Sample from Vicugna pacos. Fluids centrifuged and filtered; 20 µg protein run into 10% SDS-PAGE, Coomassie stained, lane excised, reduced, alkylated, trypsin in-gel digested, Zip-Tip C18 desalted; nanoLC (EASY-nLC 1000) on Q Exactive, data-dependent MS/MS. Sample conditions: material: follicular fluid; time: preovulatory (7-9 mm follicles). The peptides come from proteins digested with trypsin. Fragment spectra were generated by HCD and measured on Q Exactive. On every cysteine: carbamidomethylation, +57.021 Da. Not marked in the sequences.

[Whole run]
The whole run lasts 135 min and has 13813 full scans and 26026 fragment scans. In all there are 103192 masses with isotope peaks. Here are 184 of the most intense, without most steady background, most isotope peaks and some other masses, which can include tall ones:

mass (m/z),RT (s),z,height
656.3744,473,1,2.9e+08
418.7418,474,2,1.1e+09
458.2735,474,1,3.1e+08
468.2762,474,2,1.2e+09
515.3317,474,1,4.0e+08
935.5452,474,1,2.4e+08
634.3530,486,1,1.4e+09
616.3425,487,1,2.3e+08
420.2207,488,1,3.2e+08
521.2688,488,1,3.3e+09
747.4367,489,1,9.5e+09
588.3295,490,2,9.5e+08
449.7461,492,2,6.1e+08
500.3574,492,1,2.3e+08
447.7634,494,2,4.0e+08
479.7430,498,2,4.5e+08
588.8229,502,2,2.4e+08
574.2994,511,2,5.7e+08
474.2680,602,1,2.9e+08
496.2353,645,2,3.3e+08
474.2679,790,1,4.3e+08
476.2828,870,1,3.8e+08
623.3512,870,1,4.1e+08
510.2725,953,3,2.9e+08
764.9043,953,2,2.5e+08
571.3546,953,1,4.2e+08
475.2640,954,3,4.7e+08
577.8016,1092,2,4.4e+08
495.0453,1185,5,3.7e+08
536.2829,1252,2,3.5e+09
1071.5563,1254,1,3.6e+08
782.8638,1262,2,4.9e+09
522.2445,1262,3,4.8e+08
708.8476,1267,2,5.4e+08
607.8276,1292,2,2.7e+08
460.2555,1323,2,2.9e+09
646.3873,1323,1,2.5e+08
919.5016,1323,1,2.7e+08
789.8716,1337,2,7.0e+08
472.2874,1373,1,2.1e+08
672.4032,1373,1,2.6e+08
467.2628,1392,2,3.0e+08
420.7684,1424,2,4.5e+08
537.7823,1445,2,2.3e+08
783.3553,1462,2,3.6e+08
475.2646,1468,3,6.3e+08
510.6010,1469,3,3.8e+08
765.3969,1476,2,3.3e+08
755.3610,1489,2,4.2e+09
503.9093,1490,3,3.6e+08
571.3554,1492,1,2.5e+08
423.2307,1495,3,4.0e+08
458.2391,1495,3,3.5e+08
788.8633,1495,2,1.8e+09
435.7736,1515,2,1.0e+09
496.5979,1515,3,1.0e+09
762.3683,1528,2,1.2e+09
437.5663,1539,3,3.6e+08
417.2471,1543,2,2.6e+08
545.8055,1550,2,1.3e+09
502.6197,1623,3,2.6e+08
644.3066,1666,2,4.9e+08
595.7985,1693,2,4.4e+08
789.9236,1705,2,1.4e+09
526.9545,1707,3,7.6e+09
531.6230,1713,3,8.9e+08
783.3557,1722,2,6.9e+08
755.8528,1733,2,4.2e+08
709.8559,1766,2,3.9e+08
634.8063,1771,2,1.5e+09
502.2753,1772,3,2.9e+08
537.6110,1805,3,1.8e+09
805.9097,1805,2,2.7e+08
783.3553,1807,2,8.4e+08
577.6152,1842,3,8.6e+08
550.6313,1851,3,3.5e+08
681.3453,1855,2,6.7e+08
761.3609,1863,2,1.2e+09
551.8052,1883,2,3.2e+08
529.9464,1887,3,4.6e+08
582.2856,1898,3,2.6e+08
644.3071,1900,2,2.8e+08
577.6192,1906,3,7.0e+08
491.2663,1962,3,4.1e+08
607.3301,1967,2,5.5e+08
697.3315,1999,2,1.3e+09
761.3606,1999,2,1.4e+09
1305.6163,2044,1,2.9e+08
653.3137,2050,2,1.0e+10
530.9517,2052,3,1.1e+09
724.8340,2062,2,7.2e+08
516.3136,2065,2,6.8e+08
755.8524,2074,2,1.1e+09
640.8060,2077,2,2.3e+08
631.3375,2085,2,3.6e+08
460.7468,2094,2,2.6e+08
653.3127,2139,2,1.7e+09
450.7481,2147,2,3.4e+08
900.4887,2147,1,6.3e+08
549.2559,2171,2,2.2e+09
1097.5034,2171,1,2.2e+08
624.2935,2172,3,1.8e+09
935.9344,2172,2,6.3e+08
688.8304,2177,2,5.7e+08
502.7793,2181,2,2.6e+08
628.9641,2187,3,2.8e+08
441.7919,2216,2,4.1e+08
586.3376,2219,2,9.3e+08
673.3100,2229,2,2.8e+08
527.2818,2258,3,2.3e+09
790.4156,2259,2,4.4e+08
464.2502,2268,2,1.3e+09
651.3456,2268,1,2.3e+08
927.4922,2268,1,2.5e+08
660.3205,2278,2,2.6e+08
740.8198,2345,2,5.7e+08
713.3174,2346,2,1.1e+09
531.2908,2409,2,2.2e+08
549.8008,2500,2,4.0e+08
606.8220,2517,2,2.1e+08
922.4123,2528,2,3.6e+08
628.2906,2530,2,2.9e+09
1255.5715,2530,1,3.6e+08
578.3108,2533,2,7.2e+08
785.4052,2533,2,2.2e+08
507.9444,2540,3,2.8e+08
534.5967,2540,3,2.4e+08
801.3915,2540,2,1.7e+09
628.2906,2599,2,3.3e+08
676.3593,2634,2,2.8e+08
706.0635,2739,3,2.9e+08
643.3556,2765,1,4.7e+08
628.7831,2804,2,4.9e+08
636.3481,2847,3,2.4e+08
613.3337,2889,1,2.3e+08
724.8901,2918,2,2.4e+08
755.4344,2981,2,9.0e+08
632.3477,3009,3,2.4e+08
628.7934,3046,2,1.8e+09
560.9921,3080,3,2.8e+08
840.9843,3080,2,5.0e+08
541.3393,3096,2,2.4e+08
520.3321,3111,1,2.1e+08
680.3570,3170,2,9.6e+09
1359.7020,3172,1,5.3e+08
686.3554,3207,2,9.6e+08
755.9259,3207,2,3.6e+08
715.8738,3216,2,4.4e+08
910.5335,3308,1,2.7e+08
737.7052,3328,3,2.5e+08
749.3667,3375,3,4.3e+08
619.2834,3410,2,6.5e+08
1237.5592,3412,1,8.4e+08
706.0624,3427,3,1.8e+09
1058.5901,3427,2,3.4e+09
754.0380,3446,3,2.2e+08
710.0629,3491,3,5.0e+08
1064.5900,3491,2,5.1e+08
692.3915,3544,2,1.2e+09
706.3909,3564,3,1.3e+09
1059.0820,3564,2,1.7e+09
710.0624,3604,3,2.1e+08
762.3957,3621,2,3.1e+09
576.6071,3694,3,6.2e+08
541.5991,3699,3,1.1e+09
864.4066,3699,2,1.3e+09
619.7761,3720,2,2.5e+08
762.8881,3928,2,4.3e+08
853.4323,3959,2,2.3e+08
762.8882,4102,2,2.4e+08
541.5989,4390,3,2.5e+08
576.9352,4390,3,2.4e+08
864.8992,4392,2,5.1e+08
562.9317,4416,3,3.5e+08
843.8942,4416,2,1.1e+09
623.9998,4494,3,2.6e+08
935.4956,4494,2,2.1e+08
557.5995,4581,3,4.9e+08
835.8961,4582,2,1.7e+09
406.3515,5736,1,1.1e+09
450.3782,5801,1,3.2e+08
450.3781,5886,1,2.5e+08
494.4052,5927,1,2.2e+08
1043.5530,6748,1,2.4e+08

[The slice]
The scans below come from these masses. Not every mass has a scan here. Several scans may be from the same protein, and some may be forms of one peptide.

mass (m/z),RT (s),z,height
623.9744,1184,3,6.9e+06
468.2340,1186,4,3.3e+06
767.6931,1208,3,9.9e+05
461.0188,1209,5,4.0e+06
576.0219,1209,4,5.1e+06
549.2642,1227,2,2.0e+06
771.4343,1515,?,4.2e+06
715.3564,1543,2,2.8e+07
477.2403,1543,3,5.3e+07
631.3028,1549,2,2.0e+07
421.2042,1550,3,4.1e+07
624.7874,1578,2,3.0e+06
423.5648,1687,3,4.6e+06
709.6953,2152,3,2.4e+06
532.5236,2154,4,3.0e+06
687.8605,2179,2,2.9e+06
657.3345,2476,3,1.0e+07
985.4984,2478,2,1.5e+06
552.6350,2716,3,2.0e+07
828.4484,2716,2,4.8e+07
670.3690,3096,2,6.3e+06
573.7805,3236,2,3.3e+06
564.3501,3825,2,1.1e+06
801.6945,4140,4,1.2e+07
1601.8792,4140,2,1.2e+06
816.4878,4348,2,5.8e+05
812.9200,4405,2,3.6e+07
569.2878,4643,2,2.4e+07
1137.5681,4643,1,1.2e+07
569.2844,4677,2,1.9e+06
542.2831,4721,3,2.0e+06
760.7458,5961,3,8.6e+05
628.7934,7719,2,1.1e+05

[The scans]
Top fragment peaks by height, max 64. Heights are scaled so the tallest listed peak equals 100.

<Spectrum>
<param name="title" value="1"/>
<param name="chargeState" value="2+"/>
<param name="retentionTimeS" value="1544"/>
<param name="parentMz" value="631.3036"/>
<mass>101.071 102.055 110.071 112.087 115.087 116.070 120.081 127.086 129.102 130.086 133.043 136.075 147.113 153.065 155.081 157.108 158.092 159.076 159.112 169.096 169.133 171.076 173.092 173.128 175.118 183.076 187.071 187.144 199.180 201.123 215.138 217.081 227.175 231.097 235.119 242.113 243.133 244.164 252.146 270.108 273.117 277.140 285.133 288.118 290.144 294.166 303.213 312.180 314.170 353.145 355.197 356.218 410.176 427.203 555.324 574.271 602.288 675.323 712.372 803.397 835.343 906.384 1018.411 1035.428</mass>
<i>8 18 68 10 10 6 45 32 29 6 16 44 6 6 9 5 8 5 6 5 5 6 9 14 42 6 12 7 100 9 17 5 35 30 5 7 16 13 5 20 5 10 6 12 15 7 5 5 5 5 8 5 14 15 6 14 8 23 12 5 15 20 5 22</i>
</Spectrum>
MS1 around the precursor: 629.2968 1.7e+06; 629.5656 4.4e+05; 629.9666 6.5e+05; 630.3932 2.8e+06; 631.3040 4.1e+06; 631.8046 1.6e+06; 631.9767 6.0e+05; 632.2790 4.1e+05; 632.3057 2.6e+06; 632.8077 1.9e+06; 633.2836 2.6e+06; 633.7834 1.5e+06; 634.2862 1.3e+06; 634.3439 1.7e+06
Assignments:
ion	m/z
E immonium	102.055
H immonium	110.071
R-NH3 immonium	112.087
F immonium	120.081
C(cam) immonium	133.043
a2	199.180
LE-CO internal	215.138
b2	227.175
LE internal	243.133
y2-NH3	273.117
FH internal	285.133
y2	290.144
HR internal	294.166
LEA internal	314.170
b3	356.218
y3-NH3	410.176
y3	427.203
y4	574.271
y5	675.323
y6	835.343
y7	906.384
y8-NH3	1018.411
y8	1035.428
ID: LLEACTFHRD (0.99)

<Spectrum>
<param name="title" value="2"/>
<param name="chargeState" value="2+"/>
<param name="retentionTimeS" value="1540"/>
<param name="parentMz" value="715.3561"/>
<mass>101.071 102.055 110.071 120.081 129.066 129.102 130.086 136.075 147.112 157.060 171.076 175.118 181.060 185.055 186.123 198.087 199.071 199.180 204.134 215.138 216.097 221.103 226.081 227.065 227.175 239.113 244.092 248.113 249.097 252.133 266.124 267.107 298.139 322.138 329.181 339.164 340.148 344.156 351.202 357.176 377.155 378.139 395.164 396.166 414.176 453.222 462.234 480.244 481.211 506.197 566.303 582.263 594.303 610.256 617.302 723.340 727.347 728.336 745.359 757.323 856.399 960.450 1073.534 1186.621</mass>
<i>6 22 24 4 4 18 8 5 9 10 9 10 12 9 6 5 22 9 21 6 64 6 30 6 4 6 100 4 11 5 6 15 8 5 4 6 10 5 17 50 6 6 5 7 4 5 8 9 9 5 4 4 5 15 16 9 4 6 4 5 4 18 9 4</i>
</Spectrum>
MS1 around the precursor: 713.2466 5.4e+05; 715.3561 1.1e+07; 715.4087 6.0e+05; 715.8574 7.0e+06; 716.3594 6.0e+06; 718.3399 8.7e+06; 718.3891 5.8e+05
Assignments:
ion	m/z
Q immonium	101.071
E immonium	102.055
H immonium	110.071
F immonium	120.081
y1-H2O	129.102
y1-NH3	130.086
y1	147.112
y2-H2O	186.123
LL-CO internal	199.180
y2	204.134
a2	216.097
b2-H2O	226.081
b2-NH3	227.065
LL internal	227.175
HE-CO internal	239.113
b2	244.092
HE-H2O internal	249.097
QH internal	266.124
HE internal	267.107
a3	329.181
b3-H2O	339.164
b3-NH3	340.148
SQQ internal	344.156
y3	351.202
b3	357.176
QHE-H2O internal	377.155
QHE internal	395.164
HEF-H2O internal	396.166
HEF internal	414.176
y4-H2O	462.234
y4	480.244
SQQH internal	481.211
y5	617.302
y6-H2O	727.347
y6-NH3	728.336
y6	745.359
y7-NH3	856.399
y8	960.450
y9	1073.534
y10	1186.621
ID: NELLSQQHEFGK (0.99)

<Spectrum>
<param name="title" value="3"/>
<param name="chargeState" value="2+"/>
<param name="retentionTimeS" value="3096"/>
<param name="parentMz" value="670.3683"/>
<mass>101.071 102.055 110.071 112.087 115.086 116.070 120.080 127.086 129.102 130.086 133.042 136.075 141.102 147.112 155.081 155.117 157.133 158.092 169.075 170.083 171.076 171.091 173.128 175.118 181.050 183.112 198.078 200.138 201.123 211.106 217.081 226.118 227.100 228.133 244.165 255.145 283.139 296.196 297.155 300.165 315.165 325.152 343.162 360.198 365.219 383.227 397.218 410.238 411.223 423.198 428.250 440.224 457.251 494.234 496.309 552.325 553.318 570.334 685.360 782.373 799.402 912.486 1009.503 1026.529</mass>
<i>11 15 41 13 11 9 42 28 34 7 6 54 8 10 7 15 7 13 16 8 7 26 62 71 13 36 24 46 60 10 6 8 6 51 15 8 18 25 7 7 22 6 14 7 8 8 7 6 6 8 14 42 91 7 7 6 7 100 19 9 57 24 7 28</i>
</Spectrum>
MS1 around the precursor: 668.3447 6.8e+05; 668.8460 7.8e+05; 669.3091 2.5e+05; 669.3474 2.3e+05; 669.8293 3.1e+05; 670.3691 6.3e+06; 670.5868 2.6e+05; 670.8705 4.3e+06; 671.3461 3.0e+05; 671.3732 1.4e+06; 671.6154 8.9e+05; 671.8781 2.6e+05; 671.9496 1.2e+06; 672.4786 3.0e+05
Assignments:
ion	m/z
Q immonium	101.071
R-NH3 immonium	112.087
PG-CO internal	127.086
PG internal	155.081
y1-NH3	158.092
a2	173.128
y1	175.118
b2-H2O	183.112
IN-CO internal	200.138
b2	201.123
IN internal	228.133
PGQ internal	283.139
b3-H2O	296.196
SIN-H2O internal	297.155
SIN internal	315.165
IND internal	343.162
y3	360.198
b4-H2O	410.238
b4-NH3	411.223
b4	428.250
y4-NH3	440.224
y4	457.251
y5	570.334
y6	685.360
y7-NH3	782.373
y7	799.402
y8	912.486
y9-NH3	1009.503
y9	1026.529
ID: LSININDLPGQR (0.99)

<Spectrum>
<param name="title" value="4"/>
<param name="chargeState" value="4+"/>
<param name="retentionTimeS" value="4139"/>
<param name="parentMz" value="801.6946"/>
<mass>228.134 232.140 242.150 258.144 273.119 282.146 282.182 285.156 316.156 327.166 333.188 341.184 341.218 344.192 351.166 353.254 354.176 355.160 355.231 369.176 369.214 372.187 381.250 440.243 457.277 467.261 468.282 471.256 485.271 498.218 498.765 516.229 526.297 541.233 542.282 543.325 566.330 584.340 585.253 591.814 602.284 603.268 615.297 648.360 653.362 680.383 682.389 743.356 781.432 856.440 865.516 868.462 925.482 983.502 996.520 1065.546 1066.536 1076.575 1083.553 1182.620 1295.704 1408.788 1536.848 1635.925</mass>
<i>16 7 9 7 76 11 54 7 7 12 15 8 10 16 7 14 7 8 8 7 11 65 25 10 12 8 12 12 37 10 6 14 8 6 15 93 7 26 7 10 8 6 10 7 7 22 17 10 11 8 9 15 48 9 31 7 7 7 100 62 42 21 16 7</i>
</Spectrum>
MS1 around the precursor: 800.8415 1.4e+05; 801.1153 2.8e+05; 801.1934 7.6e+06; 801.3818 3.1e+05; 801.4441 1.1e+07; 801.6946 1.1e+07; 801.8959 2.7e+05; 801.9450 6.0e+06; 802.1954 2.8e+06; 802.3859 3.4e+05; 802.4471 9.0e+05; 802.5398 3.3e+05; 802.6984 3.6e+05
Assignments:
ion	m/z
QV internal	228.134
y2	232.140
QL internal	242.150
AVS internal	258.144
b3	273.119
PIA internal	282.182
GQV internal	285.156
y3	333.188
QVI internal	341.218
a4	344.192
b4-H2O	354.176
b4-NH3	355.160
QLL internal	355.231
PITG internal	369.214
b4	372.187
VPIA internal	381.250
a5	457.277
b5-H2O	467.261
PIAVS internal	468.282
b5	485.271
y10++	498.765
PTTSE internal	516.229
y5-NH3	526.297
y11++	542.282
y5	543.325
b6-H2O	566.330
b6	584.340
y12++	591.814
PTTSEV internal	615.297
y13++	648.360
y6	680.383
y7	781.432
b9	865.516
y8	868.462
y9	925.482
y10	996.520
y11-H2O	1065.546
y11	1083.553
y12	1182.620
y13	1295.704
y14	1408.788
y15	1536.848
y16	1635.925
ID: SGQVIVPIAVSPTTSEVQLLVSAGSTHPITGR via the M+2 peak (0.99)

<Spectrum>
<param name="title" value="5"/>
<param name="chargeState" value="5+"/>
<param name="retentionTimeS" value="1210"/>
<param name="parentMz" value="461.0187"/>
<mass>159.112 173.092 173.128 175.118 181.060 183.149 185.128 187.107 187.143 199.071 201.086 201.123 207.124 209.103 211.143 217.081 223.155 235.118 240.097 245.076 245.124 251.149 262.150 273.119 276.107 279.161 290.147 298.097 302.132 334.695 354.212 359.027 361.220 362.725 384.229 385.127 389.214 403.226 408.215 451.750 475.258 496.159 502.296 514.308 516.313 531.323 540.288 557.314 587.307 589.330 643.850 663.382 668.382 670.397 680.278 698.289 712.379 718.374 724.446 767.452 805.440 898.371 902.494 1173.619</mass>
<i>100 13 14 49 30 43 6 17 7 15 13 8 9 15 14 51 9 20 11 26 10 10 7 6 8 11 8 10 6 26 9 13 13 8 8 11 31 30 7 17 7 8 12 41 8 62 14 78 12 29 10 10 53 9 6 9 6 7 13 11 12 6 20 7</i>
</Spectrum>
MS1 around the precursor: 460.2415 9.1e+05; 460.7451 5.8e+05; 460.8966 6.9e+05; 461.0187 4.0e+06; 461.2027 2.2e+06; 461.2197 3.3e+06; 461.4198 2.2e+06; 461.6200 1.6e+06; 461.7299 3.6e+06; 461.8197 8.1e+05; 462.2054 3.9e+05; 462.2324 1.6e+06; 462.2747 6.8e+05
Assignments:
ion	m/z
a2	159.112
EA-CO internal	173.092
y1	175.118
LA internal	185.128
b2	187.107
ES-H2O internal	199.071
EA internal	201.086
PH-CO internal	207.124
HA internal	209.103
ES internal	217.081
HL-CO internal	223.155
PH internal	235.118
DE internal	245.076
y2-NH3	245.124
HL internal	251.149
y2	262.150
CH internal	298.097
b3	302.132
y6++	334.695
y3	361.220
SCH internal	385.127
y7++	403.226
y8++	451.750
y13+++	475.258
y5	531.323
y11++	587.307
y12++	643.850
y6	668.382
y13++	712.379
y7	805.440
y8	902.494
y11	1173.619
ID: SVDEAESCHLAQ(deam)APHHAVVSR (0.95)

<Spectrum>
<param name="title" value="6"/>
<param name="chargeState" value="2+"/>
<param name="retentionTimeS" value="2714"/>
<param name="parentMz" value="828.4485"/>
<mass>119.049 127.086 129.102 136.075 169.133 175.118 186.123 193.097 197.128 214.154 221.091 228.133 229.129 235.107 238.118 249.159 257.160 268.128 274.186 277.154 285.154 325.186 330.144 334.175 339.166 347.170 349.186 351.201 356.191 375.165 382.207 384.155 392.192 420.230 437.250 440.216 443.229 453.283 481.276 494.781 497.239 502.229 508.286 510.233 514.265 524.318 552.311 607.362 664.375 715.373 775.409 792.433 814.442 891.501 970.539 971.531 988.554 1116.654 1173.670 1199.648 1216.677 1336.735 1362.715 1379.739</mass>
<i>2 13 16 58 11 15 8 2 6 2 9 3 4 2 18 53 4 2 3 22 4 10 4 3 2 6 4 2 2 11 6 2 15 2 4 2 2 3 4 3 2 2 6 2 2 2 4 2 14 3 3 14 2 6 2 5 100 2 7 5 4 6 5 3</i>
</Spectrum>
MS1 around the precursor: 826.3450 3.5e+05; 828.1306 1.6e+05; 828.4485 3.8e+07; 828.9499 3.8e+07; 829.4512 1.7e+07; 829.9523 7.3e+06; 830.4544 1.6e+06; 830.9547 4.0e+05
Assignments:
ion	m/z
Y immonium	136.075
PV-CO internal	169.133
y1	175.118
YG-CO internal	193.097
PV internal	197.128
YG internal	221.091
VQ internal	228.133
GK(carb) internal	229.129
AY internal	235.107
a2	249.159
y2-NH3	257.160
y2	274.186
b2	277.154
VQG internal	285.154
PVQ internal	325.186
IYG internal	334.175
QGVA internal	356.191
PVQG internal	382.207
YGK(carb) internal	392.192
y3	437.250
b3	440.216
PVQGV internal	481.276
y9++	494.781
b4	497.239
y4	508.286
PVQGVA internal	552.311
y6	664.375
y7-NH3	775.409
y7	792.433
y8	891.501
y9-NH3	971.531
y9	988.554
y11-NH3	1199.648
y11	1216.677
y12-NH3	1362.715
y12	1379.739
ID: YIYGK(carb)PVQGVAYVR (0.90)

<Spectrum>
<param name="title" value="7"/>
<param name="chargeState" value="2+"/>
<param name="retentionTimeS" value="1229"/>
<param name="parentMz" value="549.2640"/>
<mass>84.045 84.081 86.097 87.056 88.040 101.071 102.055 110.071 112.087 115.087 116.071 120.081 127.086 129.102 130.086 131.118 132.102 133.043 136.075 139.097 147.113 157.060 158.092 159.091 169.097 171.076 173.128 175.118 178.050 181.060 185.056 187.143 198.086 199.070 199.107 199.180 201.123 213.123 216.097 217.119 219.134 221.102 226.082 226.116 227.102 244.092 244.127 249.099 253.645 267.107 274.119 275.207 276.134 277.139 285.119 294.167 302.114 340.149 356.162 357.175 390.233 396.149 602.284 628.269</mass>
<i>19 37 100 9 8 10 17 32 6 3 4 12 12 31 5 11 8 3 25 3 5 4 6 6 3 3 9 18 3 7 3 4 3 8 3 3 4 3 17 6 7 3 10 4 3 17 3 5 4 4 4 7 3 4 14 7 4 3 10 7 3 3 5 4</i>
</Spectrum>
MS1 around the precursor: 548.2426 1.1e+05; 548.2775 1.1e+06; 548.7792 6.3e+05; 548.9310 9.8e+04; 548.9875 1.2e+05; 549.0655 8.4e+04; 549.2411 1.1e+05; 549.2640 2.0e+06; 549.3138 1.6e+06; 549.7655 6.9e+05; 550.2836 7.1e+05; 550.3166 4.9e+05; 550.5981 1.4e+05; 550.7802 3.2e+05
Assignments:
ion	m/z
E-H2O immonium	84.045
L/I immonium	86.097
a1	87.056
Q immonium	101.071
E immonium	102.055
H immonium	110.071
a2	216.097
b2-H2O	226.082
b2	244.092
y2-H2O	267.107
y2	285.119
b3-NH3	340.149
b3	357.175
y3-NH3	396.149
y5	628.269
ID: NELLSQQHE (0.40); or something else (0.60)

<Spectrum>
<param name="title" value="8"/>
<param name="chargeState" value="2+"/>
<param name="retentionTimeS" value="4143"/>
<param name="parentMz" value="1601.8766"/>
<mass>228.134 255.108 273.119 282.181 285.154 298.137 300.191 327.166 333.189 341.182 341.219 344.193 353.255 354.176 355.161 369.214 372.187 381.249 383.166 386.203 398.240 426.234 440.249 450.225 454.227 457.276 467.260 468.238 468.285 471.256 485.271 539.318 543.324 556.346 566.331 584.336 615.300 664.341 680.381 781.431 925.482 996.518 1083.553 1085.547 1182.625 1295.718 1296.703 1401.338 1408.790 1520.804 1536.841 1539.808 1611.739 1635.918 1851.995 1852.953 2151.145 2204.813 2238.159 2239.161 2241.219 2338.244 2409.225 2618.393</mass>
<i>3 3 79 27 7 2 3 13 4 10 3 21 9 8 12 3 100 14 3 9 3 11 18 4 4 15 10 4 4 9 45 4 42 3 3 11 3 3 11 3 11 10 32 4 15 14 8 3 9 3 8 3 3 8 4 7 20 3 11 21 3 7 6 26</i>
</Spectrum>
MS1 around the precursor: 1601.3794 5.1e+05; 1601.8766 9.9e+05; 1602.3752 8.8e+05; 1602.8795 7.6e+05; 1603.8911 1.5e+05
Assignments:
ion	m/z
QV internal	228.134
b3-H2O	255.108
b3	273.119
PIA internal	282.181
GQV internal	285.154
LVS internal	300.191
y3	333.189
QVI internal	341.219
a4	344.193
b4-H2O	354.176
b4-NH3	355.161
PITG internal	369.214
b4	372.187
VPIA internal	381.249
GSTH internal	383.166
GQVI internal	398.240
a5	457.276
b5-H2O	467.260
b5-NH3	468.238
b5	485.271
y5	543.324
a6	556.346
b6-H2O	566.331
b6	584.336
PTTSEV internal	615.300
y6	680.381
y7	781.431
y9	925.482
y10	996.518
y11	1083.553
y12	1182.625
y13	1295.718
y14	1408.790
y15	1536.841
y16	1635.918
y18	1851.995
y21	2151.145
y22	2238.159
y22 iso1	2239.161
y26	2618.393
ID: SGQVIVPIAVSPTTSEVQLLVSAGSTHPITGR via the M+1 peak (0.99)

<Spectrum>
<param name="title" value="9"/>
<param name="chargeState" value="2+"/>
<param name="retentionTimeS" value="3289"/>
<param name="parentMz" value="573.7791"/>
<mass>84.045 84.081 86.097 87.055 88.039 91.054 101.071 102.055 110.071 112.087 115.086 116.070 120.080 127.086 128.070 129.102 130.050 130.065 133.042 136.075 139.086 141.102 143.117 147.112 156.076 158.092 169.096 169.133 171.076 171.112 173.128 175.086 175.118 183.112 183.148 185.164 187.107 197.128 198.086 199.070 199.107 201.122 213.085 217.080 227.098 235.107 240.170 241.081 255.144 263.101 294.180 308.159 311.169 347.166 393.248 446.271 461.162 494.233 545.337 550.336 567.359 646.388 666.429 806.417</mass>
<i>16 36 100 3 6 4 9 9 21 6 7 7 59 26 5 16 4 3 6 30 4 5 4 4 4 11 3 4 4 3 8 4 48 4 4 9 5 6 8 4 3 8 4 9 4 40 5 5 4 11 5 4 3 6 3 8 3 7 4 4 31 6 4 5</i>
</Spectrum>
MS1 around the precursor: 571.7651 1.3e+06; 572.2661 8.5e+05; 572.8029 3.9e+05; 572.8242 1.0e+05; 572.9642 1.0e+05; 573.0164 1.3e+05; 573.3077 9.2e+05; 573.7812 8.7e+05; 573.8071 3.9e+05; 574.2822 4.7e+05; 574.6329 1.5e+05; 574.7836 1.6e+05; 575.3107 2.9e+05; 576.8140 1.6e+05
Assignments: -
ID: not identified

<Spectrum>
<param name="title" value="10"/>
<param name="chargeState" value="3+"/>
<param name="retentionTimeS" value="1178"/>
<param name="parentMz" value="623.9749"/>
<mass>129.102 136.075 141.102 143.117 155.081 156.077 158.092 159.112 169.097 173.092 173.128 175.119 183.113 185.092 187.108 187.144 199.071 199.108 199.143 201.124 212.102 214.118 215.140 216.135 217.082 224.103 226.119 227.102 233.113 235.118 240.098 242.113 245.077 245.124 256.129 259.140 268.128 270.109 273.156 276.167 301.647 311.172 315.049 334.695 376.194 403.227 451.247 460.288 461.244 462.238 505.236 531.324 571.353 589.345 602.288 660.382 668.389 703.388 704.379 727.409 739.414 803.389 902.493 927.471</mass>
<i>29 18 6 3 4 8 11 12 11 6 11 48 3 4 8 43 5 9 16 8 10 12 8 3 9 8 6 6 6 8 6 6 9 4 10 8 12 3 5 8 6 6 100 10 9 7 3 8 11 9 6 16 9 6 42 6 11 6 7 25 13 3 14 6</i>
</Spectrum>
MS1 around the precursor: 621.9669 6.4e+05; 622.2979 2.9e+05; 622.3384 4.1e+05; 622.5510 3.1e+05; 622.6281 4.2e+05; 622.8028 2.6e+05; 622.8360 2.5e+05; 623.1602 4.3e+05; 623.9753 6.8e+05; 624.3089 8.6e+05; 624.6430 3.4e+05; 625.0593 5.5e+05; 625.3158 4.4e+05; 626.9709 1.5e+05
Compared with scan 5, this peptide measures about 431.15 Da lighter. Recurring here: that scan's y1, y5, y6, y6++, y7++ and y8.
Assignments:
ion	m/z
y1-NH3	158.092
a2	173.092
y1	175.119
y2-NH3	245.124
b3-H2O	270.109
y6++	334.695
y7++	403.227
y4	460.288
y5	531.324
y6	668.389
y8	902.493
ID: AESCHLAQAPHHAVVSR (0.85); or something else (0.15)

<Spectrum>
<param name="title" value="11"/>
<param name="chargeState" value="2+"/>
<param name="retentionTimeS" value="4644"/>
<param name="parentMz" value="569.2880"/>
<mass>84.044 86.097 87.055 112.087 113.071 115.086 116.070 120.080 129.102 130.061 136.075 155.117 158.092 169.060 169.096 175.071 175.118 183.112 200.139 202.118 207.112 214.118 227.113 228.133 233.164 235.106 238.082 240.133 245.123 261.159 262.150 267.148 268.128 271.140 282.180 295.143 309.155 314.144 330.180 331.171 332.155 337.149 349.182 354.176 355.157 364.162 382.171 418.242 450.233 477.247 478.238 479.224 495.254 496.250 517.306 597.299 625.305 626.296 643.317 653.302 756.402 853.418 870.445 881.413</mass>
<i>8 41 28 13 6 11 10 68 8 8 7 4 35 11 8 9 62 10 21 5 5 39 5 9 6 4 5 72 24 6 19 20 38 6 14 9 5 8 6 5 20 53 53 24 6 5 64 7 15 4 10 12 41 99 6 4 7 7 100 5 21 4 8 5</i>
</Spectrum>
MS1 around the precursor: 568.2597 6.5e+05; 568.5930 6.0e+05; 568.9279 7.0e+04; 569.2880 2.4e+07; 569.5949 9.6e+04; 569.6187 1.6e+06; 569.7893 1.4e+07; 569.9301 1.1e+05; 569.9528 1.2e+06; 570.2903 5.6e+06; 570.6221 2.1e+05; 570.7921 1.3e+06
Assignments:
ion	m/z
a1	84.044
L/I immonium	86.097
N immonium	87.055
R-NH3 immonium	112.087
F immonium	120.080
y1-NH3	158.092
b2	169.060
SS internal	175.071
y1	175.118
NL-CO internal	200.139
FS-CO internal	207.112
VN internal	214.118
NL internal	228.133
LF-CO internal	233.164
FS internal	235.106
a3	240.133
y2-NH3	245.123
LF internal	261.159
y2	262.150
FF-CO internal	267.148
b3	268.128
GVN internal	271.140
FF internal	295.143
y3-H2O	331.171
y3-NH3	332.155
y3	349.182
a4	354.176
b4-H2O	364.162
b4	382.171
b5-H2O	477.247
y4-H2O	478.238
y4-NH3	479.224
b5	495.254
y4	496.250
y5-NH3	626.296
y5	643.317
y6	756.402
y7-NH3	853.418
y7	870.445
ID: (pyro)-QGVNLFFSSR (0.99)

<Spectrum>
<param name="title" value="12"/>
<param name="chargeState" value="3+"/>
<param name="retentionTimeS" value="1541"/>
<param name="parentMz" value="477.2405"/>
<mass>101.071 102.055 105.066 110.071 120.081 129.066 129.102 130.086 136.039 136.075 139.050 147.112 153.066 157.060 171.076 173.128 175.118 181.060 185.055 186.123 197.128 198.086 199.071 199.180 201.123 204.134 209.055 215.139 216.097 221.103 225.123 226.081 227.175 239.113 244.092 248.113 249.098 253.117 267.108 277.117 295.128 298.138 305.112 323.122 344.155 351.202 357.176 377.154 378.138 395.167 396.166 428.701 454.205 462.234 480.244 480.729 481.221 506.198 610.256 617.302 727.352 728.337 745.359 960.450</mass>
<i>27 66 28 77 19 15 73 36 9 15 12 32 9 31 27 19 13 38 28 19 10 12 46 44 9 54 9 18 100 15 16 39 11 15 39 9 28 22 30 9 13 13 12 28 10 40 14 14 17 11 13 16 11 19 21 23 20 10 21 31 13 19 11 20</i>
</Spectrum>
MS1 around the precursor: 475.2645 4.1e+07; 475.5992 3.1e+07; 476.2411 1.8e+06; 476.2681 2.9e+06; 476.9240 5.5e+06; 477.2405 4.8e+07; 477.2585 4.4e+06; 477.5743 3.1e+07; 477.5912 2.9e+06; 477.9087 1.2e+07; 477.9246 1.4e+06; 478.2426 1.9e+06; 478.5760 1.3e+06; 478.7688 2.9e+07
Same neutral mass as scan 2, at another charge and at about the same time. The peaks in common include scan 2's b3, y1, y2, y3, y4, y5, y6 and y8.
Assignments:
ion	m/z
Q immonium	101.071
E immonium	102.055
H immonium	110.071
F immonium	120.081
y1-H2O	129.102
y1-NH3	130.086
y1	147.112
LS-CO internal	173.128
y2-H2O	186.123
LL-CO internal	199.180
LS internal	201.123
y2	204.134
a2	216.097
b2-H2O	226.081
LL internal	227.175
HE-CO internal	239.113
b2	244.092
HE-H2O internal	249.098
HE internal	267.108
EF internal	277.117
SQQ internal	344.155
y3	351.202
b3	357.176
QHE-H2O internal	377.154
QHE internal	395.167
y7-NH3++	428.701
y4-H2O	462.234
y4	480.244
y8++	480.729
y5	617.302
y6-H2O	727.352
y6-NH3	728.337
y6	745.359
y8	960.450
ID: NELLSQQHEFGK (0.99)

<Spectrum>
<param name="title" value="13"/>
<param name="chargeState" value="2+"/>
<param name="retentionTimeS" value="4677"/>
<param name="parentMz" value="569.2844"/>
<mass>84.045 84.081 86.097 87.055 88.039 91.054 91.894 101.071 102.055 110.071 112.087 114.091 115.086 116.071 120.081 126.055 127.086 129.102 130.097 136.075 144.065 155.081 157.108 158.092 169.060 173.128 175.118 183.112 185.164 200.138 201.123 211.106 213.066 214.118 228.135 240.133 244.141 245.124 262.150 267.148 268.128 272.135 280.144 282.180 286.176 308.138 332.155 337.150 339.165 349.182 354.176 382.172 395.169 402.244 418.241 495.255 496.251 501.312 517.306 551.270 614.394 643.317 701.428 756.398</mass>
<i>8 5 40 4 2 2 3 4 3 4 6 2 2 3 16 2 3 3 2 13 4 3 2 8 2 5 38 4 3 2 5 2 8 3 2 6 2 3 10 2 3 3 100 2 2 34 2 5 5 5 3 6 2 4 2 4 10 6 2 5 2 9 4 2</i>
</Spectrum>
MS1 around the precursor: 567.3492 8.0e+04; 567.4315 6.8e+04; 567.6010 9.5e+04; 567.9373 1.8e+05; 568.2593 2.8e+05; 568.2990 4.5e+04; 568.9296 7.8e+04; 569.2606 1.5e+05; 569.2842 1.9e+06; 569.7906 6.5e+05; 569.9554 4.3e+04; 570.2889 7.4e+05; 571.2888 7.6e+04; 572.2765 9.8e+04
The same precursor as scan 11. Recurring here: that scan's b4, b5, y1, y2, y3, y4, y5 and y6.
Assignments:
ion	m/z
a1	84.045
L/I immonium	86.097
N immonium	87.055
Q immonium	101.071
R-NH3 immonium	112.087
F immonium	120.081
y1-H2O	157.108
y1-NH3	158.092
b2	169.060
y1	175.118
a3	240.133
y2-H2O	244.141
y2-NH3	245.124
y2	262.150
b3	268.128
y3-NH3	332.155
y3	349.182
a4	354.176
b4	382.172
b5	495.255
y4	496.251
y5	643.317
y6	756.398
ID: (pyro)-QGVNLFFSSR (0.90)

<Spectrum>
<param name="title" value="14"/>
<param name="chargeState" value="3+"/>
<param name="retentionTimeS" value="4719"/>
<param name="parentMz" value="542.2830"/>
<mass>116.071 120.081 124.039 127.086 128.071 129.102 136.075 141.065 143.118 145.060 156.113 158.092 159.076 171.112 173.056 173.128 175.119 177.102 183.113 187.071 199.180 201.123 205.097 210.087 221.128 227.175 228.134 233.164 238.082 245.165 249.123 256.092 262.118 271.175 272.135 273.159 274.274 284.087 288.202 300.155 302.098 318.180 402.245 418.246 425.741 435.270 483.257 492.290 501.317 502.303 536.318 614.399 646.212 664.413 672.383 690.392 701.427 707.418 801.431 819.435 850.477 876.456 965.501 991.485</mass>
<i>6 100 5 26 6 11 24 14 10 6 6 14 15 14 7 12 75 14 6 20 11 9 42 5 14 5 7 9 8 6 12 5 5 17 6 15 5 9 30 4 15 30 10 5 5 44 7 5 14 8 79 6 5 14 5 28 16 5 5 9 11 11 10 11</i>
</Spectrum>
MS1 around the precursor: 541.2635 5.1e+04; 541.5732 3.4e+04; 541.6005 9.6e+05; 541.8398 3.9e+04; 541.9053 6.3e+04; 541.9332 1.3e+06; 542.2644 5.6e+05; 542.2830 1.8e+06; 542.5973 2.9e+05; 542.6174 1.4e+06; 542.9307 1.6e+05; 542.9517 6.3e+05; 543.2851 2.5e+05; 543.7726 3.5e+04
Assignments: -
ID: no confident match

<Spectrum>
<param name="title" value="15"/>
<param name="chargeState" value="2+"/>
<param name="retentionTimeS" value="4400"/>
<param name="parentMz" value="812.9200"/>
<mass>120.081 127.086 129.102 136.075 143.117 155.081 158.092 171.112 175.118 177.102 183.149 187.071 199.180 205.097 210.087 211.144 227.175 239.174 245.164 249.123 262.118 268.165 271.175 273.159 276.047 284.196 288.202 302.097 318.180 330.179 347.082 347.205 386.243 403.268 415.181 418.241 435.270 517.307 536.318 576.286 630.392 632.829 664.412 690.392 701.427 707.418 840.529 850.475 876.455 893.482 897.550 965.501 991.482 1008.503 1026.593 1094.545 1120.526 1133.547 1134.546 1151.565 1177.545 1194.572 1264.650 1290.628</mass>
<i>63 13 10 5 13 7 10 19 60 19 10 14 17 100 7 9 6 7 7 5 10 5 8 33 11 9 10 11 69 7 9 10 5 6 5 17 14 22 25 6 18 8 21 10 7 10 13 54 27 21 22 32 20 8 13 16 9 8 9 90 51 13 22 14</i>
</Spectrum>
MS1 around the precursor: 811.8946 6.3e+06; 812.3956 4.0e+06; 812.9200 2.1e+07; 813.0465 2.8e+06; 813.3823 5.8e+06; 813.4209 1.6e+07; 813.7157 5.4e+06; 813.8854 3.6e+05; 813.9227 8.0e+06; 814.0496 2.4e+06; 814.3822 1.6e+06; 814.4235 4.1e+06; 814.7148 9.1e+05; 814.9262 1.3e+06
Assignments: -
ID: not identified

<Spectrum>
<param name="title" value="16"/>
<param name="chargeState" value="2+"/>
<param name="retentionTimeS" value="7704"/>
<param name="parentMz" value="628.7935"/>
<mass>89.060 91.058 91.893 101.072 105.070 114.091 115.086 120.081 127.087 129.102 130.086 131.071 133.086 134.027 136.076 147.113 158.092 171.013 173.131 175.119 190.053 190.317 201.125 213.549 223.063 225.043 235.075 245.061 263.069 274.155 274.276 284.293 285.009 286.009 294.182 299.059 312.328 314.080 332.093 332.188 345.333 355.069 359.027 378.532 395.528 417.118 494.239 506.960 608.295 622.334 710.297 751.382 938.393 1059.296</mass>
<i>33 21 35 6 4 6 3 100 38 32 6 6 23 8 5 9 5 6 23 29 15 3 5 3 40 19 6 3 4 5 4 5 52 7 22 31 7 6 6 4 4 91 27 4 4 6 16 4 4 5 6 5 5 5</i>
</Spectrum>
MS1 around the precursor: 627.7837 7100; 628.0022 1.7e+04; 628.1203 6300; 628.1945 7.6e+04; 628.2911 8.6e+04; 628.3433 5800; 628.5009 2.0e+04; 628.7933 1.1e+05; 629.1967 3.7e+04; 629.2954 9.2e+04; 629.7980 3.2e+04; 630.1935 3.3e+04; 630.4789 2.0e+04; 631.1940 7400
Assignments: -
ID: unknown

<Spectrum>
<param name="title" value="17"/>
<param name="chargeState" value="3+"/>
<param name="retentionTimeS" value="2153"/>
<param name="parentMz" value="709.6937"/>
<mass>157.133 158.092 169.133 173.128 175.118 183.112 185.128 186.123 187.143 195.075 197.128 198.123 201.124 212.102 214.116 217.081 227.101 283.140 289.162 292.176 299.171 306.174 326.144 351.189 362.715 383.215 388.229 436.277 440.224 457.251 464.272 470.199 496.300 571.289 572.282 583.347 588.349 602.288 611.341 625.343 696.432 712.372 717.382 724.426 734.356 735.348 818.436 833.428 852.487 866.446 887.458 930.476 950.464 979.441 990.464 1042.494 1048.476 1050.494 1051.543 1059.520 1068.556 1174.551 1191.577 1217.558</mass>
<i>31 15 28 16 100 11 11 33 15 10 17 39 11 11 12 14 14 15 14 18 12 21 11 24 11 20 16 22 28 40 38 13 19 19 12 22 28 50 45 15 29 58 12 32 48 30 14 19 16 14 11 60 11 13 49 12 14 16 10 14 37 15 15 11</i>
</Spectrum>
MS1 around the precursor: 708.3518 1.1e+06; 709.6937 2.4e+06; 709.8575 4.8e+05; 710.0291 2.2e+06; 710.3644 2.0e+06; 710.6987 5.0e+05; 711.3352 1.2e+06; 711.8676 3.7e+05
Assignments:
ion	m/z
y1-NH3	158.092
PV-CO internal	169.133
y1	175.118
PV internal	197.128
NP internal	212.102
TD internal	217.081
Q(deam)P internal	227.101
PGQ internal	283.140
b5++	306.174
b3	351.189
b6++	362.715
a4	436.277
y4-NH3	440.224
y4	457.251
b4	464.272
y5	571.289
a5	583.347
b5	611.341
a6	696.432
b6	724.426
y6	734.356
y7	833.428
b7	852.487
y8	930.476
y9-NH3	1042.494
y9	1059.520
b9	1068.556
y10	1174.551
ID: RGHLFLQTDQ(deam)PVYNPGQR (0.99)

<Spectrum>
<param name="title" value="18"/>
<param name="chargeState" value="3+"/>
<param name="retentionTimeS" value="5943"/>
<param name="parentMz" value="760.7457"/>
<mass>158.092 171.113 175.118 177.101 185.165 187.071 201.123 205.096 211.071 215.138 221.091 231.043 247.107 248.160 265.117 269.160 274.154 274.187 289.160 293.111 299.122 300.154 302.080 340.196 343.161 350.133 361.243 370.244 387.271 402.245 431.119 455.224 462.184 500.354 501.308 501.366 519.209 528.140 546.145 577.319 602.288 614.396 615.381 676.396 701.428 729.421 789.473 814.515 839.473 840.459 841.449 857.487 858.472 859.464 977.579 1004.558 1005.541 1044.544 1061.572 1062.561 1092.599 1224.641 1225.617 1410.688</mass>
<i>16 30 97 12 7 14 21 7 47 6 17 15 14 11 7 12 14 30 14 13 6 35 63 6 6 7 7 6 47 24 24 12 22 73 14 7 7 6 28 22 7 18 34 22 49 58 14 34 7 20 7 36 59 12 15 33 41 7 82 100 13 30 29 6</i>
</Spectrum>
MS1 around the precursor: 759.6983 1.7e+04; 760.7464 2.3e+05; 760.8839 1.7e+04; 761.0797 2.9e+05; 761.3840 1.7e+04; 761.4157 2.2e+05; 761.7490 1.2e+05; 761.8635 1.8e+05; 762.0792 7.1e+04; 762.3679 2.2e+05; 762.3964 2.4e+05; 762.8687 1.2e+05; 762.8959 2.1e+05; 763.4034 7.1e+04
Assignments:
ion	m/z
y1-NH3	158.092
y1	175.118
y8	1005.541
b19-NH3++	1044.544
y9	1062.561
ID: LNTYNDKALALGALQNIQYR via the M+1 peak (0.35); or RKSASPRPAGSESLRPFSPPR (0.10); or something else (0.55)

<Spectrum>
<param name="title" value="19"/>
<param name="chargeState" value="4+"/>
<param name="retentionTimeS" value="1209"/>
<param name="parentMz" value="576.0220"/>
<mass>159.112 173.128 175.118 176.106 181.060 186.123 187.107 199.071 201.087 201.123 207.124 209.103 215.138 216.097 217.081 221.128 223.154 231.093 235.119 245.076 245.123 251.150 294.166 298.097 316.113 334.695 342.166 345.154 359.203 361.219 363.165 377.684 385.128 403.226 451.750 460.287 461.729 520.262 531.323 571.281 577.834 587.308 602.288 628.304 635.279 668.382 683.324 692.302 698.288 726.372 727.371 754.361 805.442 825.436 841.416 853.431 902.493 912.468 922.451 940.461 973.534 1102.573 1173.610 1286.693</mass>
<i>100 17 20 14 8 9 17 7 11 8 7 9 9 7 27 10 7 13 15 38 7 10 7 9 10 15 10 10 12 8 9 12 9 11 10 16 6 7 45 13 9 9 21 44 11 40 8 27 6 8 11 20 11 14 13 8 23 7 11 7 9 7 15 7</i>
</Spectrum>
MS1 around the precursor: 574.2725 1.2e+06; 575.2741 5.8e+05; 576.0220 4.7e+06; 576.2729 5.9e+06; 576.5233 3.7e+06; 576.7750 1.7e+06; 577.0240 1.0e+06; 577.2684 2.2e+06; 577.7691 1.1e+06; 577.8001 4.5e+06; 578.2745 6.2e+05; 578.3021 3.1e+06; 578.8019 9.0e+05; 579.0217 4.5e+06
The same neutral mass as scan 5, at another charge and at about the same time. Recurring here: that scan's y6, y6++, y7, y7++, y8, y8++, y11 and y11++.
Assignments:
ion	m/z
a2	159.112
y1	175.118
b2	187.107
y2-NH3	245.123
DEA internal	316.113
y6++	334.695
y3	361.219
SCH internal	385.128
y7++	403.226
y8++	451.750
y4	460.287
y5	531.323
y11++	587.308
y6	668.382
y7	805.442
y8	902.493
y9	973.534
y10	1102.573
y11	1173.610
y12	1286.693
ID: SVDEAESCHLAQ(deam)APHHAVVSR (0.98)

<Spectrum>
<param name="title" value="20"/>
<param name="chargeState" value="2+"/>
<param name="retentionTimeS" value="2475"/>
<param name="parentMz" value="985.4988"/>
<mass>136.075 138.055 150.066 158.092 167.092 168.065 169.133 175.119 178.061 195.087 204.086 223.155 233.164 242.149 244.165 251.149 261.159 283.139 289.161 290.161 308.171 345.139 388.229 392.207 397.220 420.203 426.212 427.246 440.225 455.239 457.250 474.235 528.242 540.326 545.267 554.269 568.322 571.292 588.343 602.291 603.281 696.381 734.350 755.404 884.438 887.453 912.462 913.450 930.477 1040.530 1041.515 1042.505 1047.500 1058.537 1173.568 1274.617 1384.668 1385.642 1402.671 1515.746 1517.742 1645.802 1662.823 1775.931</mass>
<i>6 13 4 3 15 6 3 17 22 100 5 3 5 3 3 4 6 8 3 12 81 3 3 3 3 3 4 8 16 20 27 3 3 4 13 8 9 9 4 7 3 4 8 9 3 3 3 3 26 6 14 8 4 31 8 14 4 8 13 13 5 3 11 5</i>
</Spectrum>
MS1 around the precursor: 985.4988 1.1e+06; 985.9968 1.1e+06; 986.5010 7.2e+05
Against scan 17, this peptide measures about 157.08 Da lighter. Shared peaks include that scan's y1, y4, y5, y6 and y8.
Assignments:
ion	m/z
Y immonium	136.075
y1-NH3	158.092
a2	167.092
y1	175.119
b2	195.087
HL-CO internal	223.155
LF-CO internal	233.164
LQ internal	242.149
HL internal	251.149
LF internal	261.159
PGQ internal	283.139
b3-H2O	290.161
b3	308.171
QTD internal	345.139
a4	427.246
y4-NH3	440.225
b4	455.239
y4	457.250
PVYN internal	474.235
a5	540.326
y5-NH3	554.269
b5	568.322
y5	571.292
b6	696.381
y6	734.350
b8	912.462
y8-NH3	913.450
y8	930.477
y9-NH3	1041.515
y9	1058.537
y10	1173.568
y11	1274.617
y12-H2O	1384.668
y12-NH3	1385.642
y12	1402.671
y13	1515.746
y14-NH3	1645.802
y14	1662.823
ID: GHLFLQTDQPVYNPGQR (0.99)

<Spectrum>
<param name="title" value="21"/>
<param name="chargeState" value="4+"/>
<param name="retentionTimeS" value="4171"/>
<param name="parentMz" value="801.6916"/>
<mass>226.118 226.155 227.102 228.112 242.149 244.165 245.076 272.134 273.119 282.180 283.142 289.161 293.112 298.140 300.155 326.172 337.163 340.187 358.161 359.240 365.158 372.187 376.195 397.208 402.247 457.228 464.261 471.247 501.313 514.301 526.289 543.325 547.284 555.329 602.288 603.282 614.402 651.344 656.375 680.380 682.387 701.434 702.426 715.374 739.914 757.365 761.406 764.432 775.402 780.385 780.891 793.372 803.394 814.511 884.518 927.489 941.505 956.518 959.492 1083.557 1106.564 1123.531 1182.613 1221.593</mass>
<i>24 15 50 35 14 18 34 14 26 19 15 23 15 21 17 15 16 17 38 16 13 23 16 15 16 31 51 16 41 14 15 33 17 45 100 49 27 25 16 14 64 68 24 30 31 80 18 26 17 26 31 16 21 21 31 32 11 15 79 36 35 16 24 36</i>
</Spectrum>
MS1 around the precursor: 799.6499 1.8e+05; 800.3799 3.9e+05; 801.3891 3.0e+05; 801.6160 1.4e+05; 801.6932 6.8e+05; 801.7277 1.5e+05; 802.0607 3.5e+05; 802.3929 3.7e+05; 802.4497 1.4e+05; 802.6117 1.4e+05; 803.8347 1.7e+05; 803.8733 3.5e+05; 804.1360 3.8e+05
Assignments:
ion	m/z
b3	273.119
b4	372.187
y5	543.325
y6	680.380
y11	1083.557
y12	1182.613
ID: SGQVIVPIAVSPTTSEVQLLVSAGSTHPITGR via the M+2 peak (0.55); or something else (0.45)

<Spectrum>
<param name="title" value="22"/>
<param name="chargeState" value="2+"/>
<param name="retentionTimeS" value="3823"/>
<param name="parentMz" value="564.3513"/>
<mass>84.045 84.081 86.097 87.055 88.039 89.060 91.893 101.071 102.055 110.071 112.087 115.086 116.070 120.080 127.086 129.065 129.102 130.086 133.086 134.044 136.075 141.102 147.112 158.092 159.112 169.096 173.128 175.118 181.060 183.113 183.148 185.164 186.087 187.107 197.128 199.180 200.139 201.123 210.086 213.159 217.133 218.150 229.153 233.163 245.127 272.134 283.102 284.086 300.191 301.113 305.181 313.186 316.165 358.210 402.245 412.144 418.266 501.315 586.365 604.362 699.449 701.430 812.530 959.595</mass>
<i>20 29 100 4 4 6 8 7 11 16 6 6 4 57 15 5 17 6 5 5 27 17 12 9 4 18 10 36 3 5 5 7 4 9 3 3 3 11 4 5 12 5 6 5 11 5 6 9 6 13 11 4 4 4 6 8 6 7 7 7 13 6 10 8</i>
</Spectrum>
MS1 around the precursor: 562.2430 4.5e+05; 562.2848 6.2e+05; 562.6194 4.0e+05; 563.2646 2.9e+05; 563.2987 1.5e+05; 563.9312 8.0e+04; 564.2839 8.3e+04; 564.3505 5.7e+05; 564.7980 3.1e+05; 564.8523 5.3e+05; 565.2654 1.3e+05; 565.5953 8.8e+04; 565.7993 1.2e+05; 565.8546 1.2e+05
Assignments:
ion	m/z
Q-NH3 immonium	84.045
L/I immonium	86.097
Q immonium	101.071
R-NH3 immonium	112.087
F immonium	120.080
a2	141.102
y1-NH3	158.092
b2	169.096
y1	175.118
LQA internal	313.186
b3	316.165
PFL internal	358.210
y5	586.365
y6	699.449
y7	812.530
y8	959.595
ID: APFLLQALVR (0.99)

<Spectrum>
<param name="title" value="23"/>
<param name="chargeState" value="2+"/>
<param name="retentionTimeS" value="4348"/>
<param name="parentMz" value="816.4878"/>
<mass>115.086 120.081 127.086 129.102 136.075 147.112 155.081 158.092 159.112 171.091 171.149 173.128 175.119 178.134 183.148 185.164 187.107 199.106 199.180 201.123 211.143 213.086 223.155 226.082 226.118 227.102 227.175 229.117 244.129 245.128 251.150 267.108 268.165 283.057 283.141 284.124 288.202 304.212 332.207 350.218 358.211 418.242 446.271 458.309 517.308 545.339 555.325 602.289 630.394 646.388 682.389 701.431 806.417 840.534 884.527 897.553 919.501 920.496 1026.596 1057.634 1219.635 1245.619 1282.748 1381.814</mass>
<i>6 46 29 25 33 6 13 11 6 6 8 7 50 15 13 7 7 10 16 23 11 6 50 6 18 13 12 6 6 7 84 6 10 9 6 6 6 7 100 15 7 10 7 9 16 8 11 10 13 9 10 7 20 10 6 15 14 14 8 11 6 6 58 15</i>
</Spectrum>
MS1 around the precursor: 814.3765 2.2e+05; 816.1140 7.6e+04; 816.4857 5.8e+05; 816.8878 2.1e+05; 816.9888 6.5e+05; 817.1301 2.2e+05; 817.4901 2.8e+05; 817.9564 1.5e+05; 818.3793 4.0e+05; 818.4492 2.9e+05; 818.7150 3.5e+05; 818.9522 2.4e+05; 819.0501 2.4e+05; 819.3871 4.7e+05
Assignments:
ion	m/z
F immonium	120.081
PG-CO internal	127.086
PG internal	155.081
y1-NH3	158.092
y1	175.119
LL-CO internal	199.180
a2	223.155
PGA internal	226.118
LL internal	227.175
PF internal	245.128
b2	251.150
b3-H2O	332.207
b3	350.218
PFL internal	358.211
y4	458.309
y9	1057.634
y12	1282.748
y13	1381.814
ID: HLVPGAPFLLQ(deam)ALVR (0.60); or something else (0.40)

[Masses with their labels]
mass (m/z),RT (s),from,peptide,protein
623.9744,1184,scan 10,AESCHLAQAPHHAVVSR,Serotransferrin (A0ABM5CQ71)
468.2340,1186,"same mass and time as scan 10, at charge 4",AESCHLAQAPHHAVVSR,Serotransferrin (A0ABM5CQ71)
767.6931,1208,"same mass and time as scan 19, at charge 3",SVDEAESCHLAQ(deam)APHHAVVSR,Serotransferrin (A0ABM5CQ71)
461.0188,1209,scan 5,SVDEAESCHLAQ(deam)APHHAVVSR,Serotransferrin (A0ABM5CQ71)
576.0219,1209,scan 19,SVDEAESCHLAQ(deam)APHHAVVSR,Serotransferrin (A0ABM5CQ71)
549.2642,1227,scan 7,NELLSQQHE (only a guess),"Serotransferrin (A0ABM5CQ71), if the peptide is right"
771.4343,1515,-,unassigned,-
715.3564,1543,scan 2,NELLSQQHEFGK,Serotransferrin (A0ABM5CQ71)
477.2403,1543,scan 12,NELLSQQHEFGK,Serotransferrin (A0ABM5CQ71)
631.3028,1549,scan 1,LLEACTFHRD,Serotransferrin (A0ABM5CQ71)
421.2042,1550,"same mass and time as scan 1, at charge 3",LLEACTFHRD,Serotransferrin (A0ABM5CQ71)
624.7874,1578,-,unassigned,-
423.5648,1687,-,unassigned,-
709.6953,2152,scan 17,RGHLFLQTDQ(deam)PVYNPGQR,C4A
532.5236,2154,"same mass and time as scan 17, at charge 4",RGHLFLQTDQ(deam)PVYNPGQR,C4A
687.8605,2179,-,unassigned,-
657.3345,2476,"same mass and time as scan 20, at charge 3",GHLFLQTDQPVYNPGQR,C4A
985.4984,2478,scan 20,GHLFLQTDQPVYNPGQR,C4A
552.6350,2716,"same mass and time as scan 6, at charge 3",YIYGK(carb)PVQGVAYVR,C4A
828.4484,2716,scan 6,YIYGK(carb)PVQGVAYVR,C4A
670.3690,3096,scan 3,LSININDLPGQR,C4A
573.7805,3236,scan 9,unassigned,-
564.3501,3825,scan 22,APFLLQALVR,C4A
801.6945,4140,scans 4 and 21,SGQVIVPIAVSPTTSEVQLLVSAGSTHPITGR via the M+2 peak,C4A
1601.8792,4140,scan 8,SGQVIVPIAVSPTTSEVQLLVSAGSTHPITGR via the M+1 peak,C4A
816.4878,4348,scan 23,HLVPGAPFLLQ(deam)ALVR (uncertain),"C4A, if the peptide is right"
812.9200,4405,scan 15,unassigned,-
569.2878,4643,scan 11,(pyro)-QGVNLFFSSR,C4A
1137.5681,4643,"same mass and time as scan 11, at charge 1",(pyro)-QGVNLFFSSR,C4A
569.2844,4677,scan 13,(pyro)-QGVNLFFSSR,C4A
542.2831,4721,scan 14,unassigned,-
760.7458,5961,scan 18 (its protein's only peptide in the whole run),LNTYNDKALALGALQNIQYR via the M+1 peak (only a guess),"COL12A1, if the peptide is right (rests on one peptide)"
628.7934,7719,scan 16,unassigned,-

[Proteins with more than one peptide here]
- Scans 1, 2, 5, 10, 12 and 19: 4 peptides of Serotransferrin (LOC102544452, A0ABM5CQ71). These scans cover residues 598-618, 627-638 and 698-707 of its 707 residues. Scan 7 may belong here too.
- Scans 3, 4, 6, 8, 11, 13, 17, 20 and 22: 7 peptides of Complement C4-A (C4A, A0ABM5BYE7). These scans cover residues 128-155, 270-283, 326-337, 382-391 and 427-458 of its 1743 residues. Scans 21 and 23 may belong here too.